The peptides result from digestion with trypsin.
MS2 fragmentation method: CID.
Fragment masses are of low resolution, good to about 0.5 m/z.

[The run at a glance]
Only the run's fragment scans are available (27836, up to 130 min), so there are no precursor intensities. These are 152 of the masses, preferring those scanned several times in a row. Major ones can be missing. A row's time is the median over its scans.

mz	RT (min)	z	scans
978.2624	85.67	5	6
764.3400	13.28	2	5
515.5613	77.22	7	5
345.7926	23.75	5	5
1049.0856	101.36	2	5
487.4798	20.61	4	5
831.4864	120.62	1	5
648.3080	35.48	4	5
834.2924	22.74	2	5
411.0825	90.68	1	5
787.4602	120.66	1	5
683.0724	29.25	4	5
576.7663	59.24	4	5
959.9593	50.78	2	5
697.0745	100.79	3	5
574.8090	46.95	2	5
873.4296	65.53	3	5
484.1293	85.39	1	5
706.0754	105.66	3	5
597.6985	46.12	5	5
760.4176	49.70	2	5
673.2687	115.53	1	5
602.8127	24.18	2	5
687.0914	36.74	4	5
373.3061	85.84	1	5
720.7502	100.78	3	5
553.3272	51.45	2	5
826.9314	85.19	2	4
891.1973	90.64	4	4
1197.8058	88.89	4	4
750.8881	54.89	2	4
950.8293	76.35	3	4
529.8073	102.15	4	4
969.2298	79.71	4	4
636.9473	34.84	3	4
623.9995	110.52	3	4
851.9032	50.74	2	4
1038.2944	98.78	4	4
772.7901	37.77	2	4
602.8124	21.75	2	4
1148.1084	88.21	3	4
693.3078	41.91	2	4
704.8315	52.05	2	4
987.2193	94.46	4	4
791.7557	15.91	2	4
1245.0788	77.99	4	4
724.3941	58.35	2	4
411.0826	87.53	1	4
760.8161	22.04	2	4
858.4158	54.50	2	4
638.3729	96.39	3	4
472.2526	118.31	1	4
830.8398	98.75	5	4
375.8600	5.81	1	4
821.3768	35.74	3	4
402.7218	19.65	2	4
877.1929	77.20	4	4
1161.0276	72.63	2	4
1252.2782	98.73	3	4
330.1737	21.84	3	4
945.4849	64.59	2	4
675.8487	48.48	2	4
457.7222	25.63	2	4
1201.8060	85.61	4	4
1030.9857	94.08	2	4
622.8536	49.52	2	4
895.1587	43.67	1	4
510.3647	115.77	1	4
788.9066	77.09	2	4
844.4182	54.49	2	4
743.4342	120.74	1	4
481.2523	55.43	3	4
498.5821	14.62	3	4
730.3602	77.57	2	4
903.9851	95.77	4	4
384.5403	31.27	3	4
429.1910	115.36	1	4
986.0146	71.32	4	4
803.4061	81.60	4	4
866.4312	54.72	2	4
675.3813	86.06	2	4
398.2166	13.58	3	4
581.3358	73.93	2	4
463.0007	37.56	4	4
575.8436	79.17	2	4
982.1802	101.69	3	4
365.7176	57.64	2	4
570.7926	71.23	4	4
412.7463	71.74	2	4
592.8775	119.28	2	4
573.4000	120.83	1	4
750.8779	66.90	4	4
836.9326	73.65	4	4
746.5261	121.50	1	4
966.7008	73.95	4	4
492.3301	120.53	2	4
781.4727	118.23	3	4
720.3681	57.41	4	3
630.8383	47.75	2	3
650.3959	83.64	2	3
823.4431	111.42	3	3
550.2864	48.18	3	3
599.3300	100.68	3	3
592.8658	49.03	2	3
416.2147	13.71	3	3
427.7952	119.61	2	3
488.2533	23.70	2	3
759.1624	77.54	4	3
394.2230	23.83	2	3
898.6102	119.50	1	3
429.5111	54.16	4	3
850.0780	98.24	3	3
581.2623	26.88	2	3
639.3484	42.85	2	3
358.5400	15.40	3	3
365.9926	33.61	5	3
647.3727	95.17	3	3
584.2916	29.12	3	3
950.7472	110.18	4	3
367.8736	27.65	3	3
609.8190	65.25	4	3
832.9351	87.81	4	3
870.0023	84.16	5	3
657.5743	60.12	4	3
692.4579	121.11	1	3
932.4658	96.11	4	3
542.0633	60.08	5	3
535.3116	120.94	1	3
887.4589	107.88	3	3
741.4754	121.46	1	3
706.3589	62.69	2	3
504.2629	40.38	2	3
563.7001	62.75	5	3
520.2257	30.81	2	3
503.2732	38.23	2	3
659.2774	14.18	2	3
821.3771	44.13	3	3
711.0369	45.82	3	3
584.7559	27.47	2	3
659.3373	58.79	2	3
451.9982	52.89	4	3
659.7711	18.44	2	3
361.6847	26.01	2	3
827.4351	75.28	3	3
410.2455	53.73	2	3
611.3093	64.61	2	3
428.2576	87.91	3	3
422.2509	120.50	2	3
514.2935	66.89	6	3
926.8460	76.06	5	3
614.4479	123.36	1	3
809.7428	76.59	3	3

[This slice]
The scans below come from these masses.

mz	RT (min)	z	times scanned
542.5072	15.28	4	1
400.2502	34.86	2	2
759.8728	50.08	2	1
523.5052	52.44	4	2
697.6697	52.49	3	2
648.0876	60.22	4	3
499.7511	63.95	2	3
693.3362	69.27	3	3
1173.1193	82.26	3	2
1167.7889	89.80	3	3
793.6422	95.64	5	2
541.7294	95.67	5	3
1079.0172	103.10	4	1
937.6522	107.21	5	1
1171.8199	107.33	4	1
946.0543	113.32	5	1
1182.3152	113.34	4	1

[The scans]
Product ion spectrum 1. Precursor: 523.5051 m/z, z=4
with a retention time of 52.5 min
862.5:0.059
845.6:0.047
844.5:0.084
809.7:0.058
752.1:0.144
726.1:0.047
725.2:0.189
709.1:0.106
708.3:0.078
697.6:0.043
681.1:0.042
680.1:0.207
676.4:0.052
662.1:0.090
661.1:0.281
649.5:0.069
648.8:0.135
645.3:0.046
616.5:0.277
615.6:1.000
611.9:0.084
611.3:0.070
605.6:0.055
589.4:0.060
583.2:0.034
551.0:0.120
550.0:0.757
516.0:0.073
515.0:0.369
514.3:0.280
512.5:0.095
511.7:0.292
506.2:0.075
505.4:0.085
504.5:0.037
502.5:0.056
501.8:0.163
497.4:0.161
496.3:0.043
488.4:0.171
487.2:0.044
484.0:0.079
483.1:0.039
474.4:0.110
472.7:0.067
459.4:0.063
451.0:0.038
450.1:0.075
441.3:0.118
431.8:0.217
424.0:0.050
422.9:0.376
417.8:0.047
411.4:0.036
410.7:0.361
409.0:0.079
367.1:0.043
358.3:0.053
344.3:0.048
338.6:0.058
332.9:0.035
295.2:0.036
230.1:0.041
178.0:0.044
What each peak is: y8^2 at 514.3; y9^2 +A at 550.0; y10^3 +M at 410.7; y11^2 +E at 680.1; y13^2 +SG at 752.1; y13^3 at 501.8; b4 at 474.4; b5 +D at 589.4; b6 +S at 676.4; b8 +GE at 862.5; b8^2 at 431.8; b9^2 +M at 497.4; y2-H2O at 230.1; b9-H2O^2 at 488.4; y10^2 or b16^3 at 615.6; b15^2 or b8-H2O at 844.5
Likeliest peptide: ARFVDSGEMAESFPYRTK, 99%

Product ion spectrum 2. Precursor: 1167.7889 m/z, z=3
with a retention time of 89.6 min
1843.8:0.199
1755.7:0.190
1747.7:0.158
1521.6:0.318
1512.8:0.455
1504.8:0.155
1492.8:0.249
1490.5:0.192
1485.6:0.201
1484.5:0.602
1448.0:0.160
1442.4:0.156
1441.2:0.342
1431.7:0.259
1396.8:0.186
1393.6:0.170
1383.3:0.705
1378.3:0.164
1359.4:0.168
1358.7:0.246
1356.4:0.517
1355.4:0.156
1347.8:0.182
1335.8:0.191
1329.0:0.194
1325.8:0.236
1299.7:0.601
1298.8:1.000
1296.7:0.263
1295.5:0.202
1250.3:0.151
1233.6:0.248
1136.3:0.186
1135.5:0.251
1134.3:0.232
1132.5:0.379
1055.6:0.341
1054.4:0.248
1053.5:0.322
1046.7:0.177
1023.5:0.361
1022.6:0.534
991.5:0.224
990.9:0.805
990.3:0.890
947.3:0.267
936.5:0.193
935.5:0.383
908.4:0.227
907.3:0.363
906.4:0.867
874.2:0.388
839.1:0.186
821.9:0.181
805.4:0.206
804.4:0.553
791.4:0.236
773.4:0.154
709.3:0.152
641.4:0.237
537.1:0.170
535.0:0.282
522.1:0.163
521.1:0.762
What each peak is: y5 at 641.4; y6 +Y at 804.4; y7 +M at 935.5; y8 +S at 1022.6; y10 +SW at 1295.5; y14^2 at 874.2; y15^2 +F at 947.3; y16^2 +S at 990.9; y21^2 at 1250.3; y22^2 +P at 1298.8; y23^2 +D at 1356.4; y25^2 +GL at 1441.2; b7 at 791.4; b8 +D at 906.4; b10 +PE at 1132.5; b11 +T at 1233.6; b12 +C(cam) at 1393.6; b14 +GA at 1521.6; b16 +SF at 1755.7; b7-H2O at 773.4; b26^2 or y12 at 1512.8; y6 13C at 805.4; b8 13C at 907.3; y7 13C at 936.5; y8 13C at 1023.5
Likeliest peptide: TC(cam)AC(cam)QGLDPETC(cam)GASFSFGC(cam)SWSMYYNGC(cam)K, 99%

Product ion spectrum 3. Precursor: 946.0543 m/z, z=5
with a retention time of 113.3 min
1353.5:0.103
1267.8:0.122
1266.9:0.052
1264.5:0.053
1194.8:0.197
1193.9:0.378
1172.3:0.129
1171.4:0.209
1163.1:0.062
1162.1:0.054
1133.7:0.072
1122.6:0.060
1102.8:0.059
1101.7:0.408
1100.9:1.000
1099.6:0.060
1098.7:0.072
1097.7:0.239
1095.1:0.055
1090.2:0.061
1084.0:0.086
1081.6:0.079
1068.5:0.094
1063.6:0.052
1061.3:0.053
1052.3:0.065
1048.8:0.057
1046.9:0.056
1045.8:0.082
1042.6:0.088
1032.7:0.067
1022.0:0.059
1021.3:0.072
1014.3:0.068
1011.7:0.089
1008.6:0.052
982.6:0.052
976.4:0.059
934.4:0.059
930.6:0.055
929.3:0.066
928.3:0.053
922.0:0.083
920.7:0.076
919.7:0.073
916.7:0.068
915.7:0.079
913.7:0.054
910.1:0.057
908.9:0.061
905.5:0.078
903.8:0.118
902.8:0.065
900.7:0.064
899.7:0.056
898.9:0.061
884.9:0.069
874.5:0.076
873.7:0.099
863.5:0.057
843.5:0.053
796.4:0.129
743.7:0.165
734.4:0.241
What each peak is: y18^2 at 1100.9; y19^2 +W at 1193.9; y22^2 +GDF at 1353.5; b13^2 at 743.7; b15^2 +PY at 873.7; b17^2 +FE at 1011.7; b19^2 +GD at 1097.7; b20^2 +F at 1171.4; b7-H2O or y19^3 at 796.4
Likeliest peptide: QATEDRLTSAK(ac)ELPYFEGDFWPNVLEESIKELEQEEEER, 85%

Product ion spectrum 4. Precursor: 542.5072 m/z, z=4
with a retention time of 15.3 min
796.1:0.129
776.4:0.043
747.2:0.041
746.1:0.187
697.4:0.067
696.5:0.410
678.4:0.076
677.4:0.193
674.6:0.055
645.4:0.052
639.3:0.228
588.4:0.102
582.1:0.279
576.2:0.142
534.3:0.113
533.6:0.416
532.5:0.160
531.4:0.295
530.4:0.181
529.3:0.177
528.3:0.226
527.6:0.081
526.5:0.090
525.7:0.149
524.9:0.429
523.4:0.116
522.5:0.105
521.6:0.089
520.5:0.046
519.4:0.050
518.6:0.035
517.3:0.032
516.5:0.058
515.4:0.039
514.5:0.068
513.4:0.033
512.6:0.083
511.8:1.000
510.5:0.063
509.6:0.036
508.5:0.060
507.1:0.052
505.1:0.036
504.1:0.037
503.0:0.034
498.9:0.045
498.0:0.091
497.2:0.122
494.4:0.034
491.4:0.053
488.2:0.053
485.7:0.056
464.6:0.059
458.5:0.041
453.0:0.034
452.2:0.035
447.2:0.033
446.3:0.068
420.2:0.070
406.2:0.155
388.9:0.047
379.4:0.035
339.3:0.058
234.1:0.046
What each peak is: y2 +SK at 234.1; y4 +GD at 406.2; y5 +K(ac) at 576.2; y6 +T at 677.4; y7 +V at 776.4; y9^2 +TD at 497.2; b10^2 at 588.4; b12^2 +TD at 696.5; b13^2 +V at 746.1; b14^3 or y10-H2O^2 at 531.4; y6 13C at 678.4
Likeliest peptide: KREENTSNESTDVTK(ac)GDSK, 98%

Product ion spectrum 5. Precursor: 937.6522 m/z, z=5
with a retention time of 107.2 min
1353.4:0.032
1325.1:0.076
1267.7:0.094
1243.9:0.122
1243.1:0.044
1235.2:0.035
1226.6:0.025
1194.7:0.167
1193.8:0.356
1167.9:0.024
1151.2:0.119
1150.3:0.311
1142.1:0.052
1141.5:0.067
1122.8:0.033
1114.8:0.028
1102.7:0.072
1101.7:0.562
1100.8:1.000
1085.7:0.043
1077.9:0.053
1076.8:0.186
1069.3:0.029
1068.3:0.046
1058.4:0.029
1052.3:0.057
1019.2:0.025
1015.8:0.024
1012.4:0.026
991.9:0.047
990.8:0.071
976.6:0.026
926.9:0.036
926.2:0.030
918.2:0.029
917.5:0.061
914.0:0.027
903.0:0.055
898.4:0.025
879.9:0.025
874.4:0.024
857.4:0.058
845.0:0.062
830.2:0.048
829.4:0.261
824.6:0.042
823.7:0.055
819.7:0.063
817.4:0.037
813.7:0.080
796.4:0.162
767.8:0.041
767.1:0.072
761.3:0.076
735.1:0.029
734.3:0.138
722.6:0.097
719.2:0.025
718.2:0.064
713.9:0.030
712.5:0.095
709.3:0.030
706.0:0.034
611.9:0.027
Compared with scan 3, the neutral mass is about 42.01 Da lighter. Recurring here: that scan's y18^2 and y19^2. Shifted by that mass, divided by the ion's charge: scan 3's b13^2 to 722.6, b19^2 to 1076.8, b20^2 to 1150.3.
What each peak is: y18^2 at 1100.8; y19^2 +W at 1193.8; b13^2 at 722.6; b19^2 at 1076.8; b20^2 +F at 1150.3; b21^3 +W at 829.4; b7-H2O or y19^3 at 796.4
Likeliest peptide: QATEDRLTSAKELPYFEGDFWPNVLEESIKELEQEEEER, 90%

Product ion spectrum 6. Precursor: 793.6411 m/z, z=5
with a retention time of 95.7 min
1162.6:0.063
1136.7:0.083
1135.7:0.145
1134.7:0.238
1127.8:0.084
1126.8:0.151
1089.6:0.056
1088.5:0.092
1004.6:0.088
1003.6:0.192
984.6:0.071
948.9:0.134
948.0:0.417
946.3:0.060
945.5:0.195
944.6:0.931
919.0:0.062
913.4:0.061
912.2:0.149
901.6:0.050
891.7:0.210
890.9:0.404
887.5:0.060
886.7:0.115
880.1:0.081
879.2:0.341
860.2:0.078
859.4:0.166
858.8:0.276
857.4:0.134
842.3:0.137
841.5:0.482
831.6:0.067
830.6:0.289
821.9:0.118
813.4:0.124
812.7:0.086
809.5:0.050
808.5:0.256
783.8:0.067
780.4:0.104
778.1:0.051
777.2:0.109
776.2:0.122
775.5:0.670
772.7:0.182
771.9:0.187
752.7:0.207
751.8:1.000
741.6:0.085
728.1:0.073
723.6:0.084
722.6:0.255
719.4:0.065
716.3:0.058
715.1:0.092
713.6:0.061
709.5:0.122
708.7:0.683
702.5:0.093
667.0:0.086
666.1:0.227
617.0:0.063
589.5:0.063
What each peak is: y19^2 at 1126.8; y19^3 at 751.8; y20^3 +A at 775.5; y22^3 +VV at 841.5; y23^3 +I at 879.2; y25^3 +PV at 944.6; b6 at 589.5; b7 +I at 702.5; b10 +DAD at 1003.6; b11 +M at 1134.7; b13^2 +PV at 666.1; b14^2 +I at 722.6; b15^2 +V at 771.9; b10 13C at 1004.6; b11 13C at 1135.7
Likeliest peptide: HGPLALIDADMPVIVVAPNNELLEKLKSNIEEVRAR, 90%

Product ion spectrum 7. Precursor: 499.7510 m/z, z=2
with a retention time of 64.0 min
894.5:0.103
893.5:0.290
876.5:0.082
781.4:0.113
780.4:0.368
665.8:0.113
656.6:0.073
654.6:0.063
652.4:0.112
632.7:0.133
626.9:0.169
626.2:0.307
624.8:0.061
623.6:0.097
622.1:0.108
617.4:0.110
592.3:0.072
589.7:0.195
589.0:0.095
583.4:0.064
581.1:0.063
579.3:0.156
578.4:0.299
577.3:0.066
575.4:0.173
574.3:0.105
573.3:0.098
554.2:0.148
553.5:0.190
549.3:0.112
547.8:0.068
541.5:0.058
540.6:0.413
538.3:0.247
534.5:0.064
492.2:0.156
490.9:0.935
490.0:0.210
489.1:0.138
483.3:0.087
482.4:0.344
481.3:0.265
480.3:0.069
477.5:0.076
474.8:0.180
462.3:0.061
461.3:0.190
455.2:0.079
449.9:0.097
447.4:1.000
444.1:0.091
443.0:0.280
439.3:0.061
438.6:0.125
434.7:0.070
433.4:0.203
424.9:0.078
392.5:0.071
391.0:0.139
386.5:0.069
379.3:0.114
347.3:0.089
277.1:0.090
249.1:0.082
What each peak is: y3 +QLS at 347.3; y4 +N at 461.3; b2 +YL at 277.1; b4 +NF at 538.3; b5 +N at 652.4; b6 +Q at 780.4; b7 +L at 893.5; b7-NH3 at 876.5; a2 at 249.1; precursor-H2O^2 at 490.9; y4 13C at 462.3; b6 13C at 781.4; b7 13C at 894.5
Likeliest peptide: YLNFNQLS, 99%

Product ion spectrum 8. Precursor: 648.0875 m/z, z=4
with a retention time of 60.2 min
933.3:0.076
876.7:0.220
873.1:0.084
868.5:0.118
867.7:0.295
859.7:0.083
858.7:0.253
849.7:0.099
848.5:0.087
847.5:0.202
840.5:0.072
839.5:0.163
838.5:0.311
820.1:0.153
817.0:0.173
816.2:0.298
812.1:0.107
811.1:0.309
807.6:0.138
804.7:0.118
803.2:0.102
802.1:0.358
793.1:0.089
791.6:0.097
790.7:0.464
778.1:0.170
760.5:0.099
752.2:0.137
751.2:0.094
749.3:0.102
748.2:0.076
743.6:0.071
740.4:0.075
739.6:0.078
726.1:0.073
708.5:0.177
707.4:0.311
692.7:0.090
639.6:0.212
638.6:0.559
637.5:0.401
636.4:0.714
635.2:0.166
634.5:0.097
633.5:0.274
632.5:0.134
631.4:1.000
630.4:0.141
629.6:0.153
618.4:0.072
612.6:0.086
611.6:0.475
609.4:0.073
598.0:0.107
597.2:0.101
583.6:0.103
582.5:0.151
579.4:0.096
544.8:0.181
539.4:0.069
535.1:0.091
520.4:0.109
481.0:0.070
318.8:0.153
What each peak is: y4 at 539.4; y5 +P at 636.4; y6 +A at 707.4; y7 +M at 838.5; y13^2 at 748.2; y14^2 +L at 804.7; y15^2 +H at 873.1; y16^3 +S at 611.6; b12^2 at 726.1; b14^2 +ST at 820.1; b15^2 +L at 876.7; b14-H2O^2 at 811.1; y6 13C at 708.5; y7 13C at 839.5
Likeliest peptide: EEEKLESHLQNLSTLMAPTYKK, 99%

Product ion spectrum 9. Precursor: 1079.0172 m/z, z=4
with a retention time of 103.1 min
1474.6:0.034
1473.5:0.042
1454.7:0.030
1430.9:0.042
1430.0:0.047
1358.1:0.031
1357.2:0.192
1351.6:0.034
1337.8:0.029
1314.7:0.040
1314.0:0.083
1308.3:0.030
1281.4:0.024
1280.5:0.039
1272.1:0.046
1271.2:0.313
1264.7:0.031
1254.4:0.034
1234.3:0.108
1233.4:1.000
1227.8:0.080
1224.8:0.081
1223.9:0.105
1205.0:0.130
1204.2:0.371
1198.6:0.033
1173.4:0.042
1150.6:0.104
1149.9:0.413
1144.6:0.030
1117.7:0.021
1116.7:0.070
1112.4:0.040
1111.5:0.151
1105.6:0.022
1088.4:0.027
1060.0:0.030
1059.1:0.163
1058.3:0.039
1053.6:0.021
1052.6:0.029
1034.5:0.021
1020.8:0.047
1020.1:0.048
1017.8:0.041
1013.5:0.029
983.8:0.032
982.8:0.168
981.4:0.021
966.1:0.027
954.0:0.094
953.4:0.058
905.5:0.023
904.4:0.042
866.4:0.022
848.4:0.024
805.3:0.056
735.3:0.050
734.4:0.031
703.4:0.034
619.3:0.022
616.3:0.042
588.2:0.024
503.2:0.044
What each peak is: y5 at 619.3; y6 +D at 734.4; y7 +A at 805.3; y8 +V at 904.4; y19^2 at 1059.1; y20^2 +D at 1116.7; y22^2 +TI at 1223.9; y27^3 at 982.8; y32^3 at 1149.9; y33^3 +Y at 1204.2; b4 at 503.2; b5 +I at 616.3; b6 +S at 703.4; b7 +Y at 866.4; b8 +D at 981.4; b11 +ASD at 1254.4; b13 +LS at 1454.7; b9-H2O at 1034.5; b25-H2O^2 at 1357.2; y31^3 or a10 at 1111.5; y8 13C at 905.5
Likeliest peptide: LMEEISYDASDLSGQNITIDADYVSKHLDALVADEDLSR as its M+1 isotope, 75%; alternatively LMEEISYDASDLSGQN(deam)ITIDADYVSKHLDALVADEDLSR, 5%; alternatively LMEEISYDASDLSGQ(deam)NITIDADYVSKHLDALVADEDLSR, 5%

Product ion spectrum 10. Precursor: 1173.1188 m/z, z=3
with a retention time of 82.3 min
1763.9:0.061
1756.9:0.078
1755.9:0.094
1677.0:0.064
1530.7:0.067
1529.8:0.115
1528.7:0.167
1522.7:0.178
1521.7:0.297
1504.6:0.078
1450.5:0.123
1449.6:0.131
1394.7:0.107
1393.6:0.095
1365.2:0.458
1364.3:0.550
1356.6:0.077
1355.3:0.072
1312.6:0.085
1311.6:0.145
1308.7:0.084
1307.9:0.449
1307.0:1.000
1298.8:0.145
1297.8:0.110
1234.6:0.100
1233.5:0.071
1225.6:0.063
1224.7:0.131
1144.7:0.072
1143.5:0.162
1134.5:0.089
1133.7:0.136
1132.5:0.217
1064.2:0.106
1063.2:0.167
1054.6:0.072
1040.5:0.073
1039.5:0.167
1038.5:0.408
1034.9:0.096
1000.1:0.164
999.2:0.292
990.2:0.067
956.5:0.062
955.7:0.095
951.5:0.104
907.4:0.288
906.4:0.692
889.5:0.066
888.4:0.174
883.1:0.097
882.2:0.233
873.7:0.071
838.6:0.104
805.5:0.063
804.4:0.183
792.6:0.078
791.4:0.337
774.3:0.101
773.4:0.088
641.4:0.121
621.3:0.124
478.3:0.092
Relative to scan 2, this peptide measures about 15.99 Da heavier. Recurring here: scan 2's b8, b10, b11, b12, b14, b16, y5 and y6. Shifted by that mass, divided by the ion's charge: that scan's y7 to 951.5, y8 to 1038.5, y10 to 1311.6, y14^2 to 882.2, y15^2 to 955.7.
What each peak is: y4 at 478.3; y5 +Y at 641.4; y6 +Y at 804.4; y7 +M(ox) at 951.5; y8 +S at 1038.5; y9 +W at 1224.7; y10 +S at 1311.6; y12 +GC(cam) at 1528.7; y13^2 +F at 838.6; y14^2 +S at 882.2; y15^2 +F at 955.7; y16^2 +S at 999.2; y17^2 +A at 1034.9; y18^2 +G at 1063.2; y22^2 at 1307.0; y23^2 +D at 1364.3; y25^2 +GL at 1449.6; b5 at 621.3; b7 +GL at 791.4; b8 +D at 906.4; b10 +PE at 1132.5; b11 +T at 1233.5; b12 +C(cam) at 1393.6; b14 +GA at 1521.7; b16 +SF at 1755.9; y22-H2O^2 at 1297.8; y23-H2O^2 at 1355.3; b7-H2O at 773.4; b7-NH3 at 774.3; b8-H2O at 888.4; y6 13C at 805.5; b8 13C at 907.4; y8 13C at 1039.5; b10 13C at 1133.7; y9 13C at 1225.6; y10 13C at 1312.6; b14 13C at 1522.7; y12 13C at 1529.8; b16 13C at 1756.9
Likeliest peptide: TC(cam)AC(cam)QGLDPETC(cam)GASFSFGC(cam)SWSM(ox)YYNGC(cam)K, 99%

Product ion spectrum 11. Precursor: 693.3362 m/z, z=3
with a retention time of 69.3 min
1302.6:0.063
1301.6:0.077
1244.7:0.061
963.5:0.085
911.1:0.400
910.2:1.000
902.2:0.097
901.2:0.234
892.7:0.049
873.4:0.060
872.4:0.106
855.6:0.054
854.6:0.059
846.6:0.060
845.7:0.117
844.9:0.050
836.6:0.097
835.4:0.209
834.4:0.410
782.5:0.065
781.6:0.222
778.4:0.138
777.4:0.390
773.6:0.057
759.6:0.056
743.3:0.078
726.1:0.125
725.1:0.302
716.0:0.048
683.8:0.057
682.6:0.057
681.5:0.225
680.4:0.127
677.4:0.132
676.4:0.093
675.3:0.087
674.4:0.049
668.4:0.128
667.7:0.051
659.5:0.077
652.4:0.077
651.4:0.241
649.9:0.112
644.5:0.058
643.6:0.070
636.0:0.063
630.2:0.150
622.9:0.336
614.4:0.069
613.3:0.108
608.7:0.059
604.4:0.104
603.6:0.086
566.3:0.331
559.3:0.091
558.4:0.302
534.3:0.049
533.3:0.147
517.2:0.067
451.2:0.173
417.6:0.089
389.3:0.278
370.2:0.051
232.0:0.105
What each peak is: y3 +THL at 370.2; y4 +Y at 533.3; y5 +F at 680.4; y6 +P at 777.4; y7 +G at 834.4; y8 +E at 963.5; y10^2 +KD at 603.6; y11^2 +E at 668.4; y12^2 +I at 725.1; y13^2 +I at 781.6; y14^2 +Q at 845.7; y15^2 +E at 910.2; b4 at 517.2; b5 +I at 630.2; b6 +I at 743.3; b7 +E at 872.4; b9^2 +KD at 558.4; b10 +E at 1244.7; b10^2 at 622.9; b11 +G at 1301.6; b11^2 at 651.4; b13^2 +PF at 773.6; b16^3 +YTH at 649.9; y12-H2O^2 at 716.0; y15-H2O^2 at 901.2; b5-NH3 at 613.3; a2 at 232.0; y6^2 or b3 at 389.3; y4 13C at 534.3; y6 13C at 778.4; y7 13C at 835.4; b7 13C at 873.4; b11 13C at 1302.6
Likeliest peptide: C(cam)VEQIIEKDEGPFYTHL, 99%

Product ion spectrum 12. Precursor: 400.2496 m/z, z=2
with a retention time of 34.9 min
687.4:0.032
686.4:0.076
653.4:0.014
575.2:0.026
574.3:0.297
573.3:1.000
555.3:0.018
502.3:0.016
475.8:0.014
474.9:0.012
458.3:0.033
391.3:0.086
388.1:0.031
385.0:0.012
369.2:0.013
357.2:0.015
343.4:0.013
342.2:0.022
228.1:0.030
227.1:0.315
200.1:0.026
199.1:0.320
What each peak is: y3 +PIK at 357.2; y4 +T at 458.3; y5 +D at 573.3; y6 +L at 686.4; b2 +LL at 227.1; b3 +D at 342.2; y5-H2O at 555.3; a2 at 199.1; precursor-H2O^2 at 391.3; y5 13C at 574.3; y6 13C at 687.4
Likeliest peptide: LLDTPIK, 99%

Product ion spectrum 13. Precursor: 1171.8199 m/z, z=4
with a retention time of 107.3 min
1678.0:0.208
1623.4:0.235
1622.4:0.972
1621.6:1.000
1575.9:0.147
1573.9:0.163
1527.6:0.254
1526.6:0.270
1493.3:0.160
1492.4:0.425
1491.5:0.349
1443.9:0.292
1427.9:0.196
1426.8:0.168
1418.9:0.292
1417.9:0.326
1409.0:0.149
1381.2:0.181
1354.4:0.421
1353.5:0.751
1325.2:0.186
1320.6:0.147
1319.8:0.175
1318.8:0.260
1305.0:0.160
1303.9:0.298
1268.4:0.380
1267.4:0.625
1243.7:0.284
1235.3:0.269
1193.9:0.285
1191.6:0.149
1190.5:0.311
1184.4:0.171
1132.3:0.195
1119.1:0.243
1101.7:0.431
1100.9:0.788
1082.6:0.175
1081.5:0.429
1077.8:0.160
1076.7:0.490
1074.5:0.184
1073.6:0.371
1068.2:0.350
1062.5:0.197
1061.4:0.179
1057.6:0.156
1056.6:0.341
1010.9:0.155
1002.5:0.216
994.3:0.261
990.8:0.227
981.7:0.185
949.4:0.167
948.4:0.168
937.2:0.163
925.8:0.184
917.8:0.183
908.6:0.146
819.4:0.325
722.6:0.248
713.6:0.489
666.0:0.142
The same neutral mass as scan 5, in a different charge state and at about the same time. Shared peaks include scan 5's b13^2, b19^2, y18^2 and y19^2.
What each peak is: y6 at 819.4; y7 +E at 948.4; y8 +L at 1061.4; y9 +E at 1190.5; y10 +K at 1318.8; y18^2 at 1100.9; y19^2 +W at 1193.9; y20^2 +F at 1267.4; y22^2 +GD at 1353.5; y23^2 +E at 1417.9; y24^2 +F at 1491.5; y26^2 +PY at 1621.6; y26^3 at 1081.5; y27^2 +L at 1678.0; y27^3 at 1119.1; b9 at 1002.5; b10 +A at 1073.6; b12^2 +KE at 666.0; b13 +L at 1443.9; b13^2 at 722.6; b17^2 at 990.8; b19^2 +GD at 1076.7; b13-NH3 at 1426.8; b27^3 or b10-NH3 at 1056.6; b10 13C at 1074.5; y9 13C at 1191.6; y10 13C at 1319.8
Likeliest peptide: QATEDRLTSAKELPYFEGDFWPNVLEESIKELEQEEEER, 90%

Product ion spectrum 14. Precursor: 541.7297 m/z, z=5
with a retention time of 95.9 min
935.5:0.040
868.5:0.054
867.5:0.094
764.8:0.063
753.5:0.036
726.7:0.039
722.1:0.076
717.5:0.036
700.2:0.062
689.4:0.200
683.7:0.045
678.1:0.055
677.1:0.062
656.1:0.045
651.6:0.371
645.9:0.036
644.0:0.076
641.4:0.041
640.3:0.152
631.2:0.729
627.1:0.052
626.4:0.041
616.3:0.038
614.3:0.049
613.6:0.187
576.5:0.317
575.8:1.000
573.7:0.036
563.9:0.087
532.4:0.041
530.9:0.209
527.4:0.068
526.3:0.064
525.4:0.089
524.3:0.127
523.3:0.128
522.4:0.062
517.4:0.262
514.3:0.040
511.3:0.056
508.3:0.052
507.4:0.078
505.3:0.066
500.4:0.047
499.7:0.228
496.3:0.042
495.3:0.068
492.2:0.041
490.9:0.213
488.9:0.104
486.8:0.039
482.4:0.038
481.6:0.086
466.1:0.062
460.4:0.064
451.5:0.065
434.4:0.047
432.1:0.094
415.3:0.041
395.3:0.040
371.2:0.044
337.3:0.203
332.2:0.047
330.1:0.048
What each peak is: y5 at 616.3; y6^2 +G at 337.3; y14^3 at 499.7; y16^3 +VE at 575.8; y17^3 +L at 613.6; y18^3 +N at 651.6; y19^3 +L at 689.4; b5 at 527.4; b6 +I at 640.3; b7 +L at 753.5; b8 +N at 867.5; b9^2 +L at 490.9; b6 13C at 641.4; b8 13C at 868.5
Likeliest peptide: AITQLILNLVEGSPIKLIDGGKQKR, 98%

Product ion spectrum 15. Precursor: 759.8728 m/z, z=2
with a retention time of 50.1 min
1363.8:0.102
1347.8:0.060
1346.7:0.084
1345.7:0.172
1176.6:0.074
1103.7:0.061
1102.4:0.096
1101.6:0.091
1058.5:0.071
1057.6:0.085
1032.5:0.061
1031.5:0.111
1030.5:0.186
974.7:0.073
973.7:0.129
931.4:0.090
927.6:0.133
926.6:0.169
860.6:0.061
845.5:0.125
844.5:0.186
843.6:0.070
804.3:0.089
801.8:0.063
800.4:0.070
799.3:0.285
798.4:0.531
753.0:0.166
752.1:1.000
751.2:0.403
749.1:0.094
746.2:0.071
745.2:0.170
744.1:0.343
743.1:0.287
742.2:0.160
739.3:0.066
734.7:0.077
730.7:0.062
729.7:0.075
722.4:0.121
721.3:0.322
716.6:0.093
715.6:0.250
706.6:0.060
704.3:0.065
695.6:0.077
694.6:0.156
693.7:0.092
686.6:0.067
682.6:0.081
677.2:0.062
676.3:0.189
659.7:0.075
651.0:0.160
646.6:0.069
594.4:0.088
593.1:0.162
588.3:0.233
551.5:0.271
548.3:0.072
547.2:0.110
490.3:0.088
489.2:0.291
What each peak is: y4 at 489.2; y5 +V at 588.3; y7 +PI at 798.4; y8 +Q at 926.6; y9 +M at 1057.6; y11^2 +NE at 651.0; b5 at 593.1; b6 +Q at 721.3; b8 +PI at 931.4; b9 +V at 1030.5; b6-NH3 at 704.3; b12^2 or y12-H2O^2 at 715.6; precursor-H2O^2 at 751.2; y4 13C at 490.3; b6 13C at 722.4; y7 13C at 799.3; b9 13C at 1031.5; y9 13C at 1058.5
Likeliest peptide: AFNEMQPIVDRQA, 99%

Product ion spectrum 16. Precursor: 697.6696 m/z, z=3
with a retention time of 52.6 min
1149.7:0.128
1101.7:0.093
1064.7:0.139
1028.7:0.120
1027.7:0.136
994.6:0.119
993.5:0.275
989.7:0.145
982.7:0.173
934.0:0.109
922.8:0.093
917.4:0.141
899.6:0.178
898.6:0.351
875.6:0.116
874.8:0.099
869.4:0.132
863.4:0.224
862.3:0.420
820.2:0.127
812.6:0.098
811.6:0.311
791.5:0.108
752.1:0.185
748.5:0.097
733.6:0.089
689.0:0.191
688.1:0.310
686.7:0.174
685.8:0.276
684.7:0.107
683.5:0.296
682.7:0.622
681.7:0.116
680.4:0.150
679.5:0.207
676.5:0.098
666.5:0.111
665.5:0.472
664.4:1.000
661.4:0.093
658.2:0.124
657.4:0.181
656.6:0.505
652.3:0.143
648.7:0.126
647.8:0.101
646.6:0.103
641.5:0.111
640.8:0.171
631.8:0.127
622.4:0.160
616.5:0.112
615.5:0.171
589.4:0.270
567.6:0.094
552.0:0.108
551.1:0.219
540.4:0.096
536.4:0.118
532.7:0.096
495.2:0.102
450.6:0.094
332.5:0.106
Same neutral mass as scan 1, at another charge and at about the same time. Recurring here: scan 1's b5, b8 and y13^2.
What each peak is: y5 at 664.4; y6 +F at 811.6; y7 +S at 898.6; y8 +E at 1027.7; y13^2 at 752.1; b5 at 589.4; b8 +SGE at 862.3; b9 +M at 993.5; b10^2 +A at 532.7; b12^2 +ES at 640.8; y5 13C at 665.5; y6 13C at 812.6; b8 13C at 863.4; y7 13C at 899.6; b9 13C at 994.6
Likeliest peptide: ARFVDSGEMAESFPYRTK, 99%

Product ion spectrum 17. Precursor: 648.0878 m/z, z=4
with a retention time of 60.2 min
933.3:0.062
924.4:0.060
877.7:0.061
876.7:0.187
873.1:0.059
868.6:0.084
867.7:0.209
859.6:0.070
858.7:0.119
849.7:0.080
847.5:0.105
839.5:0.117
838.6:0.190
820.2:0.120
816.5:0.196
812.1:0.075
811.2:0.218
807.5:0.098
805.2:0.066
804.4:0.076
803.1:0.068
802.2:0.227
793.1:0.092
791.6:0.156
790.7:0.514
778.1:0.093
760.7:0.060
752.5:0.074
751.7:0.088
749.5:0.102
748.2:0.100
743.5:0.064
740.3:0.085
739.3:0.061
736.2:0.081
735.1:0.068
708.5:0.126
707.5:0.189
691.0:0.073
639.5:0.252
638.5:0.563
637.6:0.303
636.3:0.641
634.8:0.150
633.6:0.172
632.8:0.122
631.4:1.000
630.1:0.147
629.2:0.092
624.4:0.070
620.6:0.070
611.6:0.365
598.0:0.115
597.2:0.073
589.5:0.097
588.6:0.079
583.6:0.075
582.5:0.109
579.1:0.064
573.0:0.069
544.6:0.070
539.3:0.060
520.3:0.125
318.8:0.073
The same precursor as scan 8 and at about the same time. The peaks in common include that scan's b15^2, y4, y5, y6, y7, y13^2, y15^2 and y16^3.
What each peak is: y4 at 539.3; y5 +P at 636.3; y5^2 at 318.8; y6 +A at 707.5; y7 +M at 838.6; y13^2 at 748.2; y15^2 +HL at 873.1; y16^3 +S at 611.6; y20^3 at 778.1; b5 at 629.2; b14^2 at 820.2; b15^2 +L at 876.7; b6-H2O at 740.3; b15-H2O^2 at 867.7; y7 13C at 839.5
Likeliest peptide: EEEKLESHLQNLSTLMAPTYKK, 99%

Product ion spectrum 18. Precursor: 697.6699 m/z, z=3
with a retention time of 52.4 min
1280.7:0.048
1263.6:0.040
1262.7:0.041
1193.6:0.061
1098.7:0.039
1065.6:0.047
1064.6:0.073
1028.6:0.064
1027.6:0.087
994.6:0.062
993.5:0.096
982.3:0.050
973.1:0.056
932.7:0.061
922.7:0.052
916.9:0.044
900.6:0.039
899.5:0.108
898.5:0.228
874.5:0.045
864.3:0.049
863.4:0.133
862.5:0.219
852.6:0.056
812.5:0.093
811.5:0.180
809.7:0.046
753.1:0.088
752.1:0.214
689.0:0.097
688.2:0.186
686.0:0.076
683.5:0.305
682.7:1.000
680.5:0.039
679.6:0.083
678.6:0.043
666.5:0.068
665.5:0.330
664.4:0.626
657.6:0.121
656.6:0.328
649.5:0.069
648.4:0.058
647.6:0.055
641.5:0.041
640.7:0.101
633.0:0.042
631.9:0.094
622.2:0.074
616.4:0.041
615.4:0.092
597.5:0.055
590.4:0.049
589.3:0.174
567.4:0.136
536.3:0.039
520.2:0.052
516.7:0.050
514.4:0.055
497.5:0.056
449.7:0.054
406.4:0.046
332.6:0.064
The same precursor as scan 16 and at about the same time. The peaks in common include scan 16's b8, b9, b12^2, y5, y6, y7, y8 and y13^2.
What each peak is: y4 at 567.4; y5 +P at 664.4; y6 +F at 811.5; y6^2 at 406.4; y7 +S at 898.5; y7^2 at 449.7; y8 +E at 1027.6; y8^2 at 514.4; y9 +A at 1098.7; y10^2 +M at 615.4; y11^2 +E at 679.6; y13^2 +SG at 752.1; y16^2 +FVD at 932.7; b5 at 589.3; b8 +SGE at 862.5; b9 +M at 993.5; b9^2 at 497.5; b10 +A at 1064.6; b11 +E at 1193.6; b11^2 at 597.5; b12 +S at 1280.7; b12^2 at 640.7; b16^2 at 922.7; b17^2 +T at 973.1; b12-H2O^2 at 631.9; a6 at 648.4; b5 13C at 590.4; y5 13C at 665.5; y6 13C at 812.5; b8 13C at 863.4; y7 13C at 899.5; b9 13C at 994.6; y8 13C at 1028.6; b10 13C at 1065.6
Likeliest peptide: ARFVDSGEMAESFPYRTK, 99%

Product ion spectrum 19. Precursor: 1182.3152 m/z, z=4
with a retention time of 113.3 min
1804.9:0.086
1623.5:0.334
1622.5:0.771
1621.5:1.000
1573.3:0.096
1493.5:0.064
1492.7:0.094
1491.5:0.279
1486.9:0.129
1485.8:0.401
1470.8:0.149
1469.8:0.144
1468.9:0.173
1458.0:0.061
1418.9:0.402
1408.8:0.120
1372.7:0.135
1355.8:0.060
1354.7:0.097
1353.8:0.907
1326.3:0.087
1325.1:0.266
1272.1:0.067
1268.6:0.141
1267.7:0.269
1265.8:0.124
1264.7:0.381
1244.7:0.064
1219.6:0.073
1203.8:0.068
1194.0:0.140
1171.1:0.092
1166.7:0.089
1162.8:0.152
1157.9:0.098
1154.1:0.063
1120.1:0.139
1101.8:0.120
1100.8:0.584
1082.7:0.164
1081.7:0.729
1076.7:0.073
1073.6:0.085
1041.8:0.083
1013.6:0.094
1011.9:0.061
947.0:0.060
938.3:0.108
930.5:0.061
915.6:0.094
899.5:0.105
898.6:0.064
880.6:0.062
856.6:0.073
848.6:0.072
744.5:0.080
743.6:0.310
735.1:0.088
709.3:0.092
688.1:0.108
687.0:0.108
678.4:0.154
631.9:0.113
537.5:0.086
The same neutral mass as scan 3, at another charge and at about the same time. The peaks in common include that scan's b13^2, b20^2, y18^2 and y19^2.
What each peak is: y18^2 at 1100.8; y19^2 +W at 1194.0; y21^2 +DF at 1325.1; y24^2 +FEG at 1491.5; y26^2 +PY at 1621.5; y26^3 at 1081.7; b8 at 915.6; b10 +SA at 1073.6; b10^2 at 537.5; b12 +K(ac)E at 1372.7; b12^2 at 687.0; b13 +L at 1485.8; b13^2 at 743.6; b16^2 +PYF at 947.0; b20^2 at 1171.1; b24^2 at 1418.9; y7-H2O at 930.5; y23-H2O^2 at 1408.8; b8-NH3 at 898.6; b13 13C at 1486.9
Likeliest peptide: QATEDRLTSAK(ac)ELPYFEGDFWPNVLEESIKELEQEEEER, 85%

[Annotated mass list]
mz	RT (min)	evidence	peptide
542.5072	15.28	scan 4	KREENTSNESTDVTK(ac)GDSK
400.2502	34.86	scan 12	LLDTPIK
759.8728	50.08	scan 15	AFNEMQPIVDRQA
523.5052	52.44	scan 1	ARFVDSGEMAESFPYRTK
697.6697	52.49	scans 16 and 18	ARFVDSGEMAESFPYRTK
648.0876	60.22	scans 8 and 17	EEEKLESHLQNLSTLMAPTYKK
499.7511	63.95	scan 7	YLNFNQLS
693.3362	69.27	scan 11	C(cam)VEQIIEKDEGPFYTHL
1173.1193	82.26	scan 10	TC(cam)AC(cam)QGLDPETC(cam)GASFSFGC(cam)SWSM(ox)YYNGC(cam)K
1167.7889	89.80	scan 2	TC(cam)AC(cam)QGLDPETC(cam)GASFSFGC(cam)SWSMYYNGC(cam)K
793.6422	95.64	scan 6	HGPLALIDADMPVIVVAPNNELLEKLKSNIEEVRAR
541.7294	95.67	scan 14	AITQLILNLVEGSPIKLIDGGKQKR
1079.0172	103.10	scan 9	LMEEISYDASDLSGQNITIDADYVSKHLDALVADEDLSR as its M+1 isotope (modification uncertain)
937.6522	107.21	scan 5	QATEDRLTSAKELPYFEGDFWPNVLEESIKELEQEEEER
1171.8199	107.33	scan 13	QATEDRLTSAKELPYFEGDFWPNVLEESIKELEQEEEER
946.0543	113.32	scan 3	QATEDRLTSAK(ac)ELPYFEGDFWPNVLEESIKELEQEEEER
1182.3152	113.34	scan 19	QATEDRLTSAK(ac)ELPYFEGDFWPNVLEESIKELEQEEEER